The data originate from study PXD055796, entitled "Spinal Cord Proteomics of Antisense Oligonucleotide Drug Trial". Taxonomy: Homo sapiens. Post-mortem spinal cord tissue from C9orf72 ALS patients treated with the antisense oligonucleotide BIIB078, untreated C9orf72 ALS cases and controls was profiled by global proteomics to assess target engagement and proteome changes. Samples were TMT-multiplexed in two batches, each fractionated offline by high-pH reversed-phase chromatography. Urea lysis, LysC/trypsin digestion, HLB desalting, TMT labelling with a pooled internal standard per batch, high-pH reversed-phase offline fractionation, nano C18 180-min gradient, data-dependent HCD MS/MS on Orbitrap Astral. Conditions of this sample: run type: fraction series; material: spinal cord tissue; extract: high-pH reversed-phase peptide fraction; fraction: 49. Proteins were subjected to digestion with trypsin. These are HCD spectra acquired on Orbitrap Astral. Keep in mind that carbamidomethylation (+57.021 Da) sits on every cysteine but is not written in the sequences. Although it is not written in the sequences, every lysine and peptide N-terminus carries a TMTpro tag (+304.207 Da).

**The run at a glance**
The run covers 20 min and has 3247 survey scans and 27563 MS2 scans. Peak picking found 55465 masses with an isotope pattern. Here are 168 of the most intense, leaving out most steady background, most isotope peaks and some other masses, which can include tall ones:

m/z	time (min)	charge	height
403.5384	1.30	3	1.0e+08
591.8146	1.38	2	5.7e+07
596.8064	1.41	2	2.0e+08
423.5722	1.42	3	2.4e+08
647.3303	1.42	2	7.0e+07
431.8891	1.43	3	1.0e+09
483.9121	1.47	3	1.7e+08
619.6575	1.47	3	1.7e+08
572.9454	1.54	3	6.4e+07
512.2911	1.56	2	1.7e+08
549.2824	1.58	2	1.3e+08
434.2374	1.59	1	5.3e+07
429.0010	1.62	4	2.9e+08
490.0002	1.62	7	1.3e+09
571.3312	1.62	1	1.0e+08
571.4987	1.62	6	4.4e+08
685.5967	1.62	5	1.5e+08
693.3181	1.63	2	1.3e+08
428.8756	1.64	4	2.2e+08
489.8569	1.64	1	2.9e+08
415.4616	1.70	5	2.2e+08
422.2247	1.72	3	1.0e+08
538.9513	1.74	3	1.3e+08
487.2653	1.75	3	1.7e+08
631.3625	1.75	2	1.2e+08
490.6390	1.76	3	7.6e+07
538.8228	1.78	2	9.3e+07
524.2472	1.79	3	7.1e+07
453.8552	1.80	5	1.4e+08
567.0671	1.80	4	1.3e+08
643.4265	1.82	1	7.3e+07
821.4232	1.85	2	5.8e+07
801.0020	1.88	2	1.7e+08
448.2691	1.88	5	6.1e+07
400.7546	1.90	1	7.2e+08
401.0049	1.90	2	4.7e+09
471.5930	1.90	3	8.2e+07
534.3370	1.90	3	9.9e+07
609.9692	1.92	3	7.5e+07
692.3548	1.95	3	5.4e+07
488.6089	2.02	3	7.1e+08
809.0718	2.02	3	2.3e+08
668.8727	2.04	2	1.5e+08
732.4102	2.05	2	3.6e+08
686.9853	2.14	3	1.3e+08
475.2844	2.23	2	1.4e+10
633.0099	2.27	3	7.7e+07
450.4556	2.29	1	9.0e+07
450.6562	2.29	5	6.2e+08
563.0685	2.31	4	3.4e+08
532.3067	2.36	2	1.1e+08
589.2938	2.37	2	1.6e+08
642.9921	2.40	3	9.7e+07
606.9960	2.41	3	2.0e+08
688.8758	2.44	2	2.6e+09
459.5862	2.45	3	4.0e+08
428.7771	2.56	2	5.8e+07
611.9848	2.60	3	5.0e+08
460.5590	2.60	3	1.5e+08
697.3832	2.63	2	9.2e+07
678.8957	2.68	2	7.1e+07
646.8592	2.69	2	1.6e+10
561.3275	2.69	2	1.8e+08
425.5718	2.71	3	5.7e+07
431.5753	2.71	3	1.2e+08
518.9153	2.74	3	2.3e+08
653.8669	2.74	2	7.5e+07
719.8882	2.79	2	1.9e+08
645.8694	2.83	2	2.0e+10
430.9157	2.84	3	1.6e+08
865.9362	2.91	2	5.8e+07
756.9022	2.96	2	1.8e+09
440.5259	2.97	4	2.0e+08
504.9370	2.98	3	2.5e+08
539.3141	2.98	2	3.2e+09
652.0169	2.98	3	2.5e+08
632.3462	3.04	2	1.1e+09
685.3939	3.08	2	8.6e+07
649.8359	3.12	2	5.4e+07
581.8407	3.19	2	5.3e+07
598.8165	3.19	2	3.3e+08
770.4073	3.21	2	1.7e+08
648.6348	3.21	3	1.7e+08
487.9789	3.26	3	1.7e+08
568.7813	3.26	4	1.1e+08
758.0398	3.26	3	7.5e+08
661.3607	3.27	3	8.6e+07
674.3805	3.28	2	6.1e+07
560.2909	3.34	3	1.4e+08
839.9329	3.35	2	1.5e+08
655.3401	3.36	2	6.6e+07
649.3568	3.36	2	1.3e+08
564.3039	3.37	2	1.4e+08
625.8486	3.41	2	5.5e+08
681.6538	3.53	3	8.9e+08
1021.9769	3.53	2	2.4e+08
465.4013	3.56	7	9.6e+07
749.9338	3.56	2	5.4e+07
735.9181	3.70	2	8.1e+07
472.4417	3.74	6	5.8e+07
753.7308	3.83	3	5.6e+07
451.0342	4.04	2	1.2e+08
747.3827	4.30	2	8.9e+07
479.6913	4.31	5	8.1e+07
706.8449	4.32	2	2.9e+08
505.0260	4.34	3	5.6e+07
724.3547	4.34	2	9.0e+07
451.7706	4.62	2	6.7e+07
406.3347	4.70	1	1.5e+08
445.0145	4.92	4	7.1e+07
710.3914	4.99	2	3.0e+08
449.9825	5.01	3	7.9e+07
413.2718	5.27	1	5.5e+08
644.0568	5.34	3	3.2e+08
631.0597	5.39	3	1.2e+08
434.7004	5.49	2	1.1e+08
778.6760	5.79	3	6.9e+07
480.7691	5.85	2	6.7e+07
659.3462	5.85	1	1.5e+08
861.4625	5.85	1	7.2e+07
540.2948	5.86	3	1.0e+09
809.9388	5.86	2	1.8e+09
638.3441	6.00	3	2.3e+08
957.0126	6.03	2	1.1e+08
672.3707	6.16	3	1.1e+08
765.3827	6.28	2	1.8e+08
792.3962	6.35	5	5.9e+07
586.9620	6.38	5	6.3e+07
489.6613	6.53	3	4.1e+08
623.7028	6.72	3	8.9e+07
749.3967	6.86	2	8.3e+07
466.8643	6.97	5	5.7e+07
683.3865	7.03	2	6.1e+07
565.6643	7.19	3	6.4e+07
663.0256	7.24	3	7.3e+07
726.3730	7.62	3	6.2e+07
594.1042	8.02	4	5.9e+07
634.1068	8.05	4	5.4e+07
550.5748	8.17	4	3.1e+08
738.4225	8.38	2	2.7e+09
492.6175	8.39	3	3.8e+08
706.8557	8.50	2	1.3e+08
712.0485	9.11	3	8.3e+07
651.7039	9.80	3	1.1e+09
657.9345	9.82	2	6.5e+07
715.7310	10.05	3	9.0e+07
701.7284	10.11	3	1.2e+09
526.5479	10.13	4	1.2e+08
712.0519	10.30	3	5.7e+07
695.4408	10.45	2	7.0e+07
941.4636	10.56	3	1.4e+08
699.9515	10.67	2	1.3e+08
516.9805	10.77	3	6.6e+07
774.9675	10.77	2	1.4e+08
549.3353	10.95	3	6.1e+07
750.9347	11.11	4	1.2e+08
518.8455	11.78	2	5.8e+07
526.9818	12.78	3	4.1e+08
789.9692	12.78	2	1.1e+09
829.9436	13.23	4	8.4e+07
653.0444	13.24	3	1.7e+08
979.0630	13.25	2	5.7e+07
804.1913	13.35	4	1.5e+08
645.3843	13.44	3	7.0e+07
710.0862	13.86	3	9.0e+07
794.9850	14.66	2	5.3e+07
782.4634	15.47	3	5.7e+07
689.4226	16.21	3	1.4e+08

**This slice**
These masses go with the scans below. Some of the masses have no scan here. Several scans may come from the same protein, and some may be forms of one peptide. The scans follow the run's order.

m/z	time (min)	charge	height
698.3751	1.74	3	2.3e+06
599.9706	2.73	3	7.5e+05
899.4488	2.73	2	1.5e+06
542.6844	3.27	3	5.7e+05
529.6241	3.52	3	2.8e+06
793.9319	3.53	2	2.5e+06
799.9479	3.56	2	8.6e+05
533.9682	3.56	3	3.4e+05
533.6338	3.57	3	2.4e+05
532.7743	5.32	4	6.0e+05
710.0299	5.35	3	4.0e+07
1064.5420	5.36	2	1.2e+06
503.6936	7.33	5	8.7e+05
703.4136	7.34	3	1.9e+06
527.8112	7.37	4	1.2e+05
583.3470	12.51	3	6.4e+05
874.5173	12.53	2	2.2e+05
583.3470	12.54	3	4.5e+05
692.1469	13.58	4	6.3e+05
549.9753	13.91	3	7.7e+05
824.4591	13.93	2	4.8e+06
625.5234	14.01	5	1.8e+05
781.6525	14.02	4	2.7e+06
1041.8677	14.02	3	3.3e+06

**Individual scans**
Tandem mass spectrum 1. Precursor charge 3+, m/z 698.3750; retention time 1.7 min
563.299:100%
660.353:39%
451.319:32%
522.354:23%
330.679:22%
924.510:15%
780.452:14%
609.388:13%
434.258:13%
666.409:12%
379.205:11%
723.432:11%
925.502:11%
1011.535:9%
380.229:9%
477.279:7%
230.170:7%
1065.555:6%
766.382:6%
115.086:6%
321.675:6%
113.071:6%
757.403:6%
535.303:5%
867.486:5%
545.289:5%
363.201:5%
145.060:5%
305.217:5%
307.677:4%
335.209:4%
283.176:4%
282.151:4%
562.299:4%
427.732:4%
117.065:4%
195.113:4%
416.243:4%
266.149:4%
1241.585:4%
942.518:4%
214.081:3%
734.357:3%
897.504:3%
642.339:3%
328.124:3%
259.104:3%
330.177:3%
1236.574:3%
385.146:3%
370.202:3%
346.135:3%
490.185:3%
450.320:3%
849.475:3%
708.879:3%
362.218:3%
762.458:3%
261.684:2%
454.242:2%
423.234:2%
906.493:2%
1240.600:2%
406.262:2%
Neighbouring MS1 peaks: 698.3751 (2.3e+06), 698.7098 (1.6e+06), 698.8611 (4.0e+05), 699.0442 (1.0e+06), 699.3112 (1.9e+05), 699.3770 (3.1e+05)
Peaks accounted for: 451.319 = y1 +K | 522.354 = y2 +A | 261.684 = y2++ | 609.388 = y3 +S | 666.409 = y4 +G | 723.432 = y5 +G | 362.218 = y5++ | 780.452 = y6 +G | 867.486 = y7 +S | 924.510 = y8 +G | 1011.535 = y9 +S | 434.258 = b1 +E | 563.299 = b2 +E | 660.353 = b3 +P | 757.403 = b4 +P | 925.502 = b6 +PA | 849.475 = y7-H2O | 906.493 = y8-H2O | 454.242 = y8-NH3++ | 545.289 = b2-H2O | 642.339 = b3-H2O | 406.262 = a1 | 535.303 = a2 | 897.504 = a6 | 117.065 = internal-SG-CO | 145.060 = internal-SG | 195.113 = internal-PP | 259.104 = internal-GSGG | 266.149 = internal-PPA | 363.201 = internal-PPPA
Candidates:
1. EEPPPARSGSGGGSAK isolated at M+1 (good, 90%)

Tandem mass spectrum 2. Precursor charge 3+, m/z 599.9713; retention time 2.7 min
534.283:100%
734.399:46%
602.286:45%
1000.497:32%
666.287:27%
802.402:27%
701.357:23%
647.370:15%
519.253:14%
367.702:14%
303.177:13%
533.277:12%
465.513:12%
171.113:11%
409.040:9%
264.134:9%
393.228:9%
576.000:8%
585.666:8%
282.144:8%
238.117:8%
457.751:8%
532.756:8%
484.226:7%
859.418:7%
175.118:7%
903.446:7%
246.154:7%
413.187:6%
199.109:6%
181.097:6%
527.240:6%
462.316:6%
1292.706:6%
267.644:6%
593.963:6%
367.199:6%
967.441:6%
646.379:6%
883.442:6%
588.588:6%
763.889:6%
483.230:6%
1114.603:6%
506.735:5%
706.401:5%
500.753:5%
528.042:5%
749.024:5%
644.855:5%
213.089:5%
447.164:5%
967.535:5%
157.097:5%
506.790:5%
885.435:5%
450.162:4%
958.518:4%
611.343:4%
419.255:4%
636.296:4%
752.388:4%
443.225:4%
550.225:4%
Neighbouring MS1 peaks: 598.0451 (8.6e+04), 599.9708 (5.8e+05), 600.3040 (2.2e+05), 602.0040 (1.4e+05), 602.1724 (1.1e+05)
Peaks accounted for: 175.118 = y1 +R | 246.154 = y2 +A | 303.177 = y3 +G | 519.253 = y5 +SE | 666.287 = y6 +M(ox) | 967.441 = y9 +TTV | 484.226 = y9++ | 532.756 = y10++ +P | 419.255 = b1 +N | 534.283 = b2 +D | 647.370 = b3 +L | 734.399 = b4 +S | 602.286 = y6-CH4SO | 701.357 = y7-CH4SO | 802.402 = y8-CH4SO | 903.446 = y9-CH4SO | 500.753 = y10-CH4SO++ | 1114.603 = b8-H2O | 706.401 = a4 | 593.963 = p-H2O+++
Candidates:
1. NDLSPTTVM(ox)SEGAR (firm, 99%)

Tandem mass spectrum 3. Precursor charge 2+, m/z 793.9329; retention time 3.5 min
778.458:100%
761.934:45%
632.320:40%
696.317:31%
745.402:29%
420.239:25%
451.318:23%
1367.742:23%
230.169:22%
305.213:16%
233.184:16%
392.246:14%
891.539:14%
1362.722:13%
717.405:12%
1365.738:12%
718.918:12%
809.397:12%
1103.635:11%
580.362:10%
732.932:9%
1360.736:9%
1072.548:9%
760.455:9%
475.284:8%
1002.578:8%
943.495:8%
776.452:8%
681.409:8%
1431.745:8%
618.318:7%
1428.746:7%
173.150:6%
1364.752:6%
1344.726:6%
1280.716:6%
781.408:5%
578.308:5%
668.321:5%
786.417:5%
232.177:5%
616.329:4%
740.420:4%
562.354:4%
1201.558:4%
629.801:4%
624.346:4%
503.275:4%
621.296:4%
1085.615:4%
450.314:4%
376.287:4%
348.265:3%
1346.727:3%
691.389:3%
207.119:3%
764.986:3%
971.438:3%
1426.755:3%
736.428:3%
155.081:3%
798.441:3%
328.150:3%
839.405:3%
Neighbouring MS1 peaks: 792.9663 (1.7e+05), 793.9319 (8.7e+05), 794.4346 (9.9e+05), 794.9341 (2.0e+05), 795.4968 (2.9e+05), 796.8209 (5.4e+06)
Peaks accounted for: 451.318 = y1 +K | 580.362 = y2 +E | 681.409 = y3 +T | 778.458 = y4 +P | 891.539 = y5 +L | 420.239 = b1 +D | 696.317 = b3 +M(ox)E | 809.397 = b4 +L | 562.354 = y2-H2O | 760.455 = y4-H2O | 1002.578 = y6-H2O | 503.275 = b2-CH4SO | 632.320 = b3-CH4SO | 745.402 = b4-CH4SO | 943.495 = b6-CH4SO | 1072.548 = b7-CH4SO | 392.246 = a1 | 668.321 = a3 | 781.408 = a4 | 761.934 = p-CH4SO++ | 328.150 = internal-PTE | 305.213 = cleaved tag
Candidates:
1. DM(ox)ELPTEK (firm, 99%)

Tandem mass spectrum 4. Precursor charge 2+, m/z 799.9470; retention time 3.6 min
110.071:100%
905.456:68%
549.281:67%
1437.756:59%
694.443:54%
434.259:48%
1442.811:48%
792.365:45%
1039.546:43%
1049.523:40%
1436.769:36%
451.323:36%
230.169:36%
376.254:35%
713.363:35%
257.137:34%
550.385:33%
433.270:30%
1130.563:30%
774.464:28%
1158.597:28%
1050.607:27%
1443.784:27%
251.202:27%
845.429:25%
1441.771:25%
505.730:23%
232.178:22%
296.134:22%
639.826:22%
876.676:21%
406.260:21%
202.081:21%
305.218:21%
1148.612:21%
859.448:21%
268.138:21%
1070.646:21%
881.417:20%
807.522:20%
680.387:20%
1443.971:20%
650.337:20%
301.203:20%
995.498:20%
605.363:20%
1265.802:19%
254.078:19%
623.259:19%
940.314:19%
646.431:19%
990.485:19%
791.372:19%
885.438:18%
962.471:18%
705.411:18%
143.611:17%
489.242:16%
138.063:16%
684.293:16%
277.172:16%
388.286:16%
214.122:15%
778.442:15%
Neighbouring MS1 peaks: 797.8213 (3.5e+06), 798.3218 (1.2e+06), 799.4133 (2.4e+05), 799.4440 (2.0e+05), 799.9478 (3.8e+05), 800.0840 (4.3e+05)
Peaks accounted for: 451.323 = y1 +K | 550.385 = y2 +V | 694.443 = y4 +GS | 807.522 = y5 +L | 1050.607 = y7 +EN | 434.259 = b1 +E | 549.281 = b2 +D | 792.365 = b4 +EN | 905.456 = b5 +L | 962.471 = b6 +G | 1148.612 = y8-NH3 | 1130.563 = b8-H2O | 406.260 = a1 | 650.337 = a3
Candidates:
1. EDENLGSVK (firm, 99%)

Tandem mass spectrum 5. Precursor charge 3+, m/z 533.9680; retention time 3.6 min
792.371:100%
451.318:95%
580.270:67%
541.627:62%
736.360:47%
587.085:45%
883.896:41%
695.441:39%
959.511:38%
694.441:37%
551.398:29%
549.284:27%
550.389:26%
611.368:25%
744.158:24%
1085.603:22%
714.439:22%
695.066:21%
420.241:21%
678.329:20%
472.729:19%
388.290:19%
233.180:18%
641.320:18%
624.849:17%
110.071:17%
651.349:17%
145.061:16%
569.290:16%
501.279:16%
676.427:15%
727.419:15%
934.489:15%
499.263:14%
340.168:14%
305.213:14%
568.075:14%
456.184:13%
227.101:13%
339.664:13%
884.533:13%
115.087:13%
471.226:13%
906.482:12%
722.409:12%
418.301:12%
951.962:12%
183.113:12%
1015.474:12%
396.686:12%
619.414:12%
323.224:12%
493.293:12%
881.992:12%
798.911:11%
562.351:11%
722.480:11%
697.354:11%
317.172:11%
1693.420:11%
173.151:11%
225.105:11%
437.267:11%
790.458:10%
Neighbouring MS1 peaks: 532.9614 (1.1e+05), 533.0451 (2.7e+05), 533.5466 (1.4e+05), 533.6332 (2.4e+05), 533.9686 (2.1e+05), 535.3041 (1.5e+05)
Peaks accounted for: 451.318 = y1 +K | 550.389 = y2 +V | 694.441 = y4 +GS | 549.284 = b2 +ED | 678.329 = b3 +E | 792.371 = b4 +N | 619.414 = y3-H2O | 676.427 = y4-H2O | 305.213 = cleaved tag | 695.441 = y4 isotope
Candidates:
1. EDENLGSVK isolated at M+1 (firm, 98%)

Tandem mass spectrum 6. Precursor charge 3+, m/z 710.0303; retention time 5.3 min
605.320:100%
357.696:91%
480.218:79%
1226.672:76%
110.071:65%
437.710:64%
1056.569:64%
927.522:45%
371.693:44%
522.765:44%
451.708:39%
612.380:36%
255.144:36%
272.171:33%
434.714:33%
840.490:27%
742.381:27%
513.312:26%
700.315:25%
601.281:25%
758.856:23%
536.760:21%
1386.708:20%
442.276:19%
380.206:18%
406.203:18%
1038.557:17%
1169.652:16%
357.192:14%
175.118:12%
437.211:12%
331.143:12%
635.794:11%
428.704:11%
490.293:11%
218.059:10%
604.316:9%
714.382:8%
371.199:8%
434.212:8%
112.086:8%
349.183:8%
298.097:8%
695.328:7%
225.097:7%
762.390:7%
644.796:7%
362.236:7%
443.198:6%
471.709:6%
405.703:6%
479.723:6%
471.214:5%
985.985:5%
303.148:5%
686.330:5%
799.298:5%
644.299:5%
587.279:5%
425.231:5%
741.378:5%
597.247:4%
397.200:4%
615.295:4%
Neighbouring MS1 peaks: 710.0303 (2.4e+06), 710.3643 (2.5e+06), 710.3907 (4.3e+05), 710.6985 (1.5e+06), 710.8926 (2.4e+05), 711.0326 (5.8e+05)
Peaks accounted for: 175.118 = y1 +R | 272.171 = y2 +P | 442.276 = y4 +GI | 513.312 = y5 +A | 612.380 = y6 +V | 840.490 = y8 +EV | 927.522 = y9 +S | 1056.569 = y10 +E | 1169.652 = y11 +I | 1226.672 = y12 +G | 1386.708 = y13 +C | 762.390 = y14++ +H | 362.236 = b1 +G | 490.293 = b2 +Q | 605.320 = b3 +D | 742.381 = b4 +H | 371.693 = b4++ | 451.708 = b5++ +C | 480.218 = b6++ +G | 536.760 = b7++ +I | 601.281 = b8++ +E | 644.796 = b9++ +S | 758.856 = b11++ +EV | 255.144 = y2-NH3 | 1038.557 = y10-H2O | 443.198 = b5-NH3++ | 471.214 = b6-H2O++ | 471.709 = b6-NH3++ | 635.794 = b9-H2O++ | 700.315 = b10-H2O++ | 714.382 = a4 | 218.059 = internal-CG | 298.097 = internal-HC | 331.143 = internal-CGI | 110.071 = imm H | 112.086 = imm R-NH3
Candidates:
1. GQDHCGIESEVVAGIPR (firm, 99%)

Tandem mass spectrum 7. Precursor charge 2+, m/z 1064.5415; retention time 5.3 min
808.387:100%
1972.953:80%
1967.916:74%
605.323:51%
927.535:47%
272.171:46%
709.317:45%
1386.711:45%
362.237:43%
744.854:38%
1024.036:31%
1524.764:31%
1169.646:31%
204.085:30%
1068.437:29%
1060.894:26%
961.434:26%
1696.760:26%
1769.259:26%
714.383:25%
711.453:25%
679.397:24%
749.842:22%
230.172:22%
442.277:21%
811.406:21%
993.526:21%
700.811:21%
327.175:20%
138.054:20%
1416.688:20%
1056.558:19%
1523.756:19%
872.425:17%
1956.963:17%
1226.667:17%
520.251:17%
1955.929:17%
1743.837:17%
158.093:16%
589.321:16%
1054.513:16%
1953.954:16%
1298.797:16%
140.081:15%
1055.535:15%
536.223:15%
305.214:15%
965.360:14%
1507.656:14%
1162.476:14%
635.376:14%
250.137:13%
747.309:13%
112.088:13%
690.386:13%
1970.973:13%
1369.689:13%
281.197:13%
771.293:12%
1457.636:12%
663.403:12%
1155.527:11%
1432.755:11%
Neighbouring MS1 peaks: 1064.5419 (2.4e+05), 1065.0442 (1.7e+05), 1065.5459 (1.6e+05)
Same neutral mass as scan 6, at another charge and at about the same time. The peaks in common include scan 6's b3, y2, y4, y9, y10, y11, y12 and y13.
Peaks accounted for: 272.171 = y2 +PR | 442.277 = y4 +GI | 711.453 = y7 +VVA | 927.535 = y9 +SE | 1056.558 = y10 +E | 1169.646 = y11 +I | 1226.667 = y12 +G | 1386.711 = y13 +C | 1523.756 = y14 +H | 362.237 = b1 +G | 605.323 = b3 +QD | 709.317 = b10++ | 808.387 = b12++ +VV | 1743.837 = b14 +AG | 872.425 = b14++ | 1953.954 = b16 +IP | 158.093 = y1-NH3 | 1369.689 = y13-NH3 | 1054.513 = b7-H2O | 700.811 = b10-NH3++ | 749.842 = b11-H2O++ | 1055.535 = p-H2O++ | 112.088 = imm R-NH3 | 305.214 = cleaved tag | 1524.764 = y14 isotope
Candidates:
1. GQDHCGIESEVVAGIPR (firm, 99%)

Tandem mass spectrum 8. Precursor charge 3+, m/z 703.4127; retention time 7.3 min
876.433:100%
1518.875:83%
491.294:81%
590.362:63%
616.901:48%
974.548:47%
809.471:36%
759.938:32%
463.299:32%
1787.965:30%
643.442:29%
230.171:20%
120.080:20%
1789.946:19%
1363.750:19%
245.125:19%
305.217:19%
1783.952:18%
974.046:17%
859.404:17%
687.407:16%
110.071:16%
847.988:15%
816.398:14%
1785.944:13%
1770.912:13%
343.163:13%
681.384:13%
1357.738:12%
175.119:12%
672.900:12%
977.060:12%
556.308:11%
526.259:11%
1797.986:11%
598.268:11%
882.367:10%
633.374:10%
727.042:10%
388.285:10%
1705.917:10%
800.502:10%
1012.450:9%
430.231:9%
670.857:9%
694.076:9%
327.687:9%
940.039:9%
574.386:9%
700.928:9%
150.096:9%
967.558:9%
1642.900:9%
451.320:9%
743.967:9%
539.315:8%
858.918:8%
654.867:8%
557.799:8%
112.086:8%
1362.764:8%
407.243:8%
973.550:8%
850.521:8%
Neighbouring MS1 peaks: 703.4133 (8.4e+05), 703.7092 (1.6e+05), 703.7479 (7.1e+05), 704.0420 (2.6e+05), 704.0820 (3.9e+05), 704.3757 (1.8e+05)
Peaks accounted for: 175.119 = y1 +R | 876.433 = y8 | 654.867 = y9++ +K | 1518.875 = y11 +PI | 759.938 = y11++ | 809.471 = y12++ +V | 491.294 = b1 +W | 590.362 = b2 +V | 687.407 = b3 +P | 800.502 = b4 +I | 616.901 = b5++ +K | 850.521 = b10++ | 967.558 = b12++ +FS | 245.125 = y2-NH3 | 859.404 = y8-NH3 | 463.299 = a1 | 643.442 = internal-PIK | 112.086 = imm R-NH3 | 120.080 = imm F | 305.217 = cleaved tag
Candidates:
1. WVPIKPGQQGFSR (firm, 99%)

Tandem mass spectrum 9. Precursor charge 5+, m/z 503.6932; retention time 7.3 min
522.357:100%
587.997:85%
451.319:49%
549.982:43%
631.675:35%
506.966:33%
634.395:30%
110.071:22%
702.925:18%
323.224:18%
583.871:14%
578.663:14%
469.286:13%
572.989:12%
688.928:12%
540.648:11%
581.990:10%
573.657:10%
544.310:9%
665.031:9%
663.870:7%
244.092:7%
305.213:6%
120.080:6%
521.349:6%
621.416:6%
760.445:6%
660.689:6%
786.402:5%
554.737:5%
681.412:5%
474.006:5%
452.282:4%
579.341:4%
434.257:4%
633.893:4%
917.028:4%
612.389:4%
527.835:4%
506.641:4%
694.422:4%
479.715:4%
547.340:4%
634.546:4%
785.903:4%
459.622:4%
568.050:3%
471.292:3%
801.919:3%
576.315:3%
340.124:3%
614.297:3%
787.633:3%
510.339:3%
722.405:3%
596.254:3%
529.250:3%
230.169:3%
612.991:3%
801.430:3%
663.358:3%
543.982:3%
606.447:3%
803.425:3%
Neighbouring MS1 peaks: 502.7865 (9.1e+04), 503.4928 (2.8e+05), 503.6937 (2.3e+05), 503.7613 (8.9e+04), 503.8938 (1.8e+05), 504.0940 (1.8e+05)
Peaks accounted for: none made
Candidates: no confident match

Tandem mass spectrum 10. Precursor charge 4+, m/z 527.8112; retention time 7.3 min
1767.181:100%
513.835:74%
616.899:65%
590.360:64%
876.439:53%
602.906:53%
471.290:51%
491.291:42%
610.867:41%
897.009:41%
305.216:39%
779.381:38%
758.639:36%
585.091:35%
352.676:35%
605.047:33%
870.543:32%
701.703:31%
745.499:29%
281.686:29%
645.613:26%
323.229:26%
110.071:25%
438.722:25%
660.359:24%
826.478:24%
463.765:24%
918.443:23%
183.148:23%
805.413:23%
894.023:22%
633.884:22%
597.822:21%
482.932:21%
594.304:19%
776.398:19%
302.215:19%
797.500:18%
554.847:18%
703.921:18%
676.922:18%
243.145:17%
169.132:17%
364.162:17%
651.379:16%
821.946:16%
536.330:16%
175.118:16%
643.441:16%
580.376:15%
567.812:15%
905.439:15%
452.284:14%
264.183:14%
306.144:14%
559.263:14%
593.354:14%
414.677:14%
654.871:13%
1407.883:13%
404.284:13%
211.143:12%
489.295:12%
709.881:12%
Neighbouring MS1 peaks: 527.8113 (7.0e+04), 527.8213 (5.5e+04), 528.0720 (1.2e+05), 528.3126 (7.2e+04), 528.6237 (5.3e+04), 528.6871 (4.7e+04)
The same neutral mass as scan 8, in a different charge state and at about the same time. Recurring here: scan 8's b1, b2, b5++, y1, y8 and y9++.
Peaks accounted for: 175.118 = y1 +R | 594.304 = y5 | 779.381 = y7 +GQ | 876.439 = y8 +P | 438.722 = y8++ | 654.871 = y9++ +K | 491.291 = b1 +W | 590.360 = b2 +V | 616.899 = b5++ +PIK | 352.676 = y6-H2O++ | 305.216 = cleaved tag
Candidates:
1. WVPIKPGQQGFSR (firm, 99%)

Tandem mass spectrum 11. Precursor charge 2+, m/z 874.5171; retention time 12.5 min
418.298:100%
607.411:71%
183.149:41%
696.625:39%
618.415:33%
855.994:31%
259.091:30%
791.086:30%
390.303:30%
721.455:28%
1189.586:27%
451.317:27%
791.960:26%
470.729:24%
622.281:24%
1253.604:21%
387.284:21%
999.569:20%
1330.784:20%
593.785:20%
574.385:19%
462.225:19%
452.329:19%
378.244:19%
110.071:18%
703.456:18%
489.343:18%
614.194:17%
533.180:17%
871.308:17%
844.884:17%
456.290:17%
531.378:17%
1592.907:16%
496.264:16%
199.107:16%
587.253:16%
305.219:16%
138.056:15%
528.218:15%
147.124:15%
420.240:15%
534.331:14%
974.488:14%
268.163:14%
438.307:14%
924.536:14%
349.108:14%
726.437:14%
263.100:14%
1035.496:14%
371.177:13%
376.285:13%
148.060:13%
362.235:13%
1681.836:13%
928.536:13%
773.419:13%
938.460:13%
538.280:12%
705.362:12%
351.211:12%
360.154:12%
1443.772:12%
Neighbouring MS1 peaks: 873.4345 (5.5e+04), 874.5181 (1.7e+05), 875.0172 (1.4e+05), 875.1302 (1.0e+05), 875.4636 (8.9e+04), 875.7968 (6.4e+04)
Peaks accounted for: 451.317 = y1 +K | 607.411 = y3 +VG | 928.536 = y6 +YSA | 999.569 = y7 +A | 418.298 = b1 +L | 531.378 = b2 +L | 618.415 = b3 +S | 390.303 = a1
Candidates:
1. LLSMAYSAVGK (firm, 99%)

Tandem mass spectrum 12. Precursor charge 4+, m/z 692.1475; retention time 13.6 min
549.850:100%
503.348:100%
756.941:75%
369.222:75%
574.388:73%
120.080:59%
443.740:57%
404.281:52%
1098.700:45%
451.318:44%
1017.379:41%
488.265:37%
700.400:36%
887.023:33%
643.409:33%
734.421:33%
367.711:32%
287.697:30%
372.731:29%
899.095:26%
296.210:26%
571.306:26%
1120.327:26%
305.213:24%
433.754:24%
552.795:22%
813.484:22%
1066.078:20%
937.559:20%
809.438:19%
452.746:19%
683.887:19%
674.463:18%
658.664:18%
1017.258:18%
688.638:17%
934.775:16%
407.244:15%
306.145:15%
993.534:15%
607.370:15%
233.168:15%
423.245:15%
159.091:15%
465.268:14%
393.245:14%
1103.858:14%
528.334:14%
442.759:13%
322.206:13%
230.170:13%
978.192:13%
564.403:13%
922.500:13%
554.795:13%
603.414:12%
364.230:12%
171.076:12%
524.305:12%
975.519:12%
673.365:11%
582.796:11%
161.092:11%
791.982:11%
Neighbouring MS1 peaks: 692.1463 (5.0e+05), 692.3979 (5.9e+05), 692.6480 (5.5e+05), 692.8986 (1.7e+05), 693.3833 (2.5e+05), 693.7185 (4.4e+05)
Peaks accounted for: 369.222 = y3 +PPR | 1098.700 = y7 | 549.850 = y7++ | 607.370 = y8++ +D | 700.400 = y9++ +W | 756.941 = y10++ +L | 813.484 = y11++ +L | 887.023 = y12++ +F | 404.281 = b1 +V | 503.348 = b2 +V | 574.388 = b3 +A | 734.421 = b4 +C | 922.500 = b6 +TS | 993.534 = b7 +A | 975.519 = b7-H2O | 306.145 = internal-SAF | 120.080 = imm F | 159.091 = imm W | 305.213 = cleaved tag
Candidates:
1. VVACTSAFLLWDPTKVPPR (firm, 99%)

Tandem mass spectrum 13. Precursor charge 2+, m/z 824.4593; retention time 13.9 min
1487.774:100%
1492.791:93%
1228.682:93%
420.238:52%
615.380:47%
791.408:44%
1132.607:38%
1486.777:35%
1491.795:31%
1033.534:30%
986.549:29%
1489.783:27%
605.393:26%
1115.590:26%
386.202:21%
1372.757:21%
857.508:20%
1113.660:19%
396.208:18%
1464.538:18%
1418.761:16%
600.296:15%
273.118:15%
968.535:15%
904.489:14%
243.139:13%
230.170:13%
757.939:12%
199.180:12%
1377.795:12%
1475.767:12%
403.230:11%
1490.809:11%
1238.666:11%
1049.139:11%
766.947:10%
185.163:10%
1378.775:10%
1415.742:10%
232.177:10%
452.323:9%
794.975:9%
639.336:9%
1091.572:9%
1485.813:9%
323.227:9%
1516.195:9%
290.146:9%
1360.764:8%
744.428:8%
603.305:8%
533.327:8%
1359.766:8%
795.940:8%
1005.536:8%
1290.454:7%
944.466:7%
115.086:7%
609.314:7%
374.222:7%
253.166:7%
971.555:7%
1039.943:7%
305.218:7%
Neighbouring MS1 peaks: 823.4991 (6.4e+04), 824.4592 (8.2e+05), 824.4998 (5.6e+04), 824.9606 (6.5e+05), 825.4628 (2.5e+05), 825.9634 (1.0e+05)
Peaks accounted for: 290.146 = y2 +RD | 403.230 = y3 +L | 615.380 = y5 +VI | 744.428 = y6 +E | 857.508 = y7 +L | 986.549 = y8 +E | 1115.590 = y9 +E | 1228.682 = y10 +L | 420.238 = b1 +D | 533.327 = b2 +L | 791.408 = b4 +EE | 904.489 = b5 +L | 1033.534 = b6 +E | 1132.607 = b7 +V | 757.939 = b10++ +ILR | 273.118 = y2-NH3 | 386.202 = y3-NH3 | 968.535 = y8-H2O | 1005.536 = a6
Candidates:
1. DLEELEVILRD (firm, 99%)

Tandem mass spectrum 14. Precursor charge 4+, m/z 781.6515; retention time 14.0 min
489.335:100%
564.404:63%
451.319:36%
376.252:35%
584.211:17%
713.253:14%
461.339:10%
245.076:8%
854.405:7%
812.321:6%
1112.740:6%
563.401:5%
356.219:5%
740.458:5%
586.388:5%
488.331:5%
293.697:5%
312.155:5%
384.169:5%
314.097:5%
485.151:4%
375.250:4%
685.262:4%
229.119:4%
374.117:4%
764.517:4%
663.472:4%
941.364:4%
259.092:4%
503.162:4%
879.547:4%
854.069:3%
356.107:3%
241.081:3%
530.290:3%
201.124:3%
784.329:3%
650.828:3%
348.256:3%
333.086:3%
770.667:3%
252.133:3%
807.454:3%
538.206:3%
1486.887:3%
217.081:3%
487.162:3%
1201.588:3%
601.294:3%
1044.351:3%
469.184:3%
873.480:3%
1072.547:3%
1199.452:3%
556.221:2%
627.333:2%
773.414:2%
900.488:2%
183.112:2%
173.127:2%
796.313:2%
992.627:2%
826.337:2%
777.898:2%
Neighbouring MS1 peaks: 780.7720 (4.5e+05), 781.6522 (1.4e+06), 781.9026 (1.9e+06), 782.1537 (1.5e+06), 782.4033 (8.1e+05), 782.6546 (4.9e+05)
Peaks accounted for: 451.319 = y1 +K | 564.404 = y2 +I | 663.472 = y3 +V | 764.517 = y4 +T | 879.547 = y5 +D | 992.627 = y6 +L | 376.252 = b1 +A | 489.335 = b2 +I | 586.388 = b3 +P | 740.458 = b5 +PG | 900.488 = b6 +C | 1072.547 = b8 +GD | 1201.588 = b9 +E | 348.256 = a1 | 461.339 = a2 | 173.127 = internal-SI-CO | 183.112 = internal-SI-H2O | 201.124 = internal-SI | 217.081 = internal-ES | 229.119 = internal-EV | 241.081 = internal-EE-H2O | 245.076 = internal-DE | 252.133 = internal-PPG | 259.092 = internal-EE | 333.086 = internal-CGD | 356.107 = internal-EED-H2O | 374.117 = internal-EED | 469.184 = internal-PPGCG | 487.162 = internal-PGCGD | 503.162 = internal-EEED | 584.211 = internal-PPGCGD
Candidates:
1. AIPPGCGDEVEEEDESILDTVIK (firm, 99%)

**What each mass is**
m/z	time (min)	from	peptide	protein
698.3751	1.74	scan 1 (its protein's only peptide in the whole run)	EEPPPARSGSGGGSAK isolated at M+1	WNK1 (rests on one peptide)
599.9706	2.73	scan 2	NDLSPTTVM(ox)SEGAR	BLVRB
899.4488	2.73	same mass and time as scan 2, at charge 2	NDLSPTTVM(ox)SEGAR	BLVRB
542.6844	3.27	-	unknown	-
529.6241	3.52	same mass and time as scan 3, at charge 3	DM(ox)ELPTEK	MAP4
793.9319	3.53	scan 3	DM(ox)ELPTEK	MAP4
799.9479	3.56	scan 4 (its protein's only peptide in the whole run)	EDENLGSVK	HECTD3 (rests on one peptide)
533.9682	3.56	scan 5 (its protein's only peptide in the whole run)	EDENLGSVK isolated at M+1	HECTD3 (rests on one peptide)
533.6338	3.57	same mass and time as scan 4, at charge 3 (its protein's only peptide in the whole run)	EDENLGSVK	HECTD3 (rests on one peptide)
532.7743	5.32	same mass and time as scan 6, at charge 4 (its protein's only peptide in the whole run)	GQDHCGIESEVVAGIPR	CTSB (rests on one peptide)
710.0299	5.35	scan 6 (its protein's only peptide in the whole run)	GQDHCGIESEVVAGIPR	CTSB (rests on one peptide)
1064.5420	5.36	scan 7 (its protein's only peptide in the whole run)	GQDHCGIESEVVAGIPR	CTSB (rests on one peptide)
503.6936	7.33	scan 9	unknown	-
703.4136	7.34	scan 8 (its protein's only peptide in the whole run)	WVPIKPGQQGFSR	EVL (rests on one peptide)
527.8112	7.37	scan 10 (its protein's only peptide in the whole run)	WVPIKPGQQGFSR	EVL (rests on one peptide)
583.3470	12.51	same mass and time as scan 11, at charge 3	LLSMAYSAVGK	ECPAS
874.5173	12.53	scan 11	LLSMAYSAVGK	ECPAS
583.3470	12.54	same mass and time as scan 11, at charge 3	LLSMAYSAVGK	ECPAS
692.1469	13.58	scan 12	VVACTSAFLLWDPTKVPPR	BLVRB
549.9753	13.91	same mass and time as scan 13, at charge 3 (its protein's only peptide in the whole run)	DLEELEVILRD	RMDN3 (rests on one peptide)
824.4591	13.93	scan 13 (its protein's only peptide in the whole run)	DLEELEVILRD	RMDN3 (rests on one peptide)
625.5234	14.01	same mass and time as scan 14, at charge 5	AIPPGCGDEVEEEDESILDTVIK	CPLX1
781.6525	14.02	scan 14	AIPPGCGDEVEEEDESILDTVIK	CPLX1
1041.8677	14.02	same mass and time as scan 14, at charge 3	AIPPGCGDEVEEEDESILDTVIK	CPLX1

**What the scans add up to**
- Scans 2 and 12: 2 peptides of Flavin reductase (NADPH) (BLVRB, P30043). These scans cover residues 79-92 and 106-124 of its 206 residues.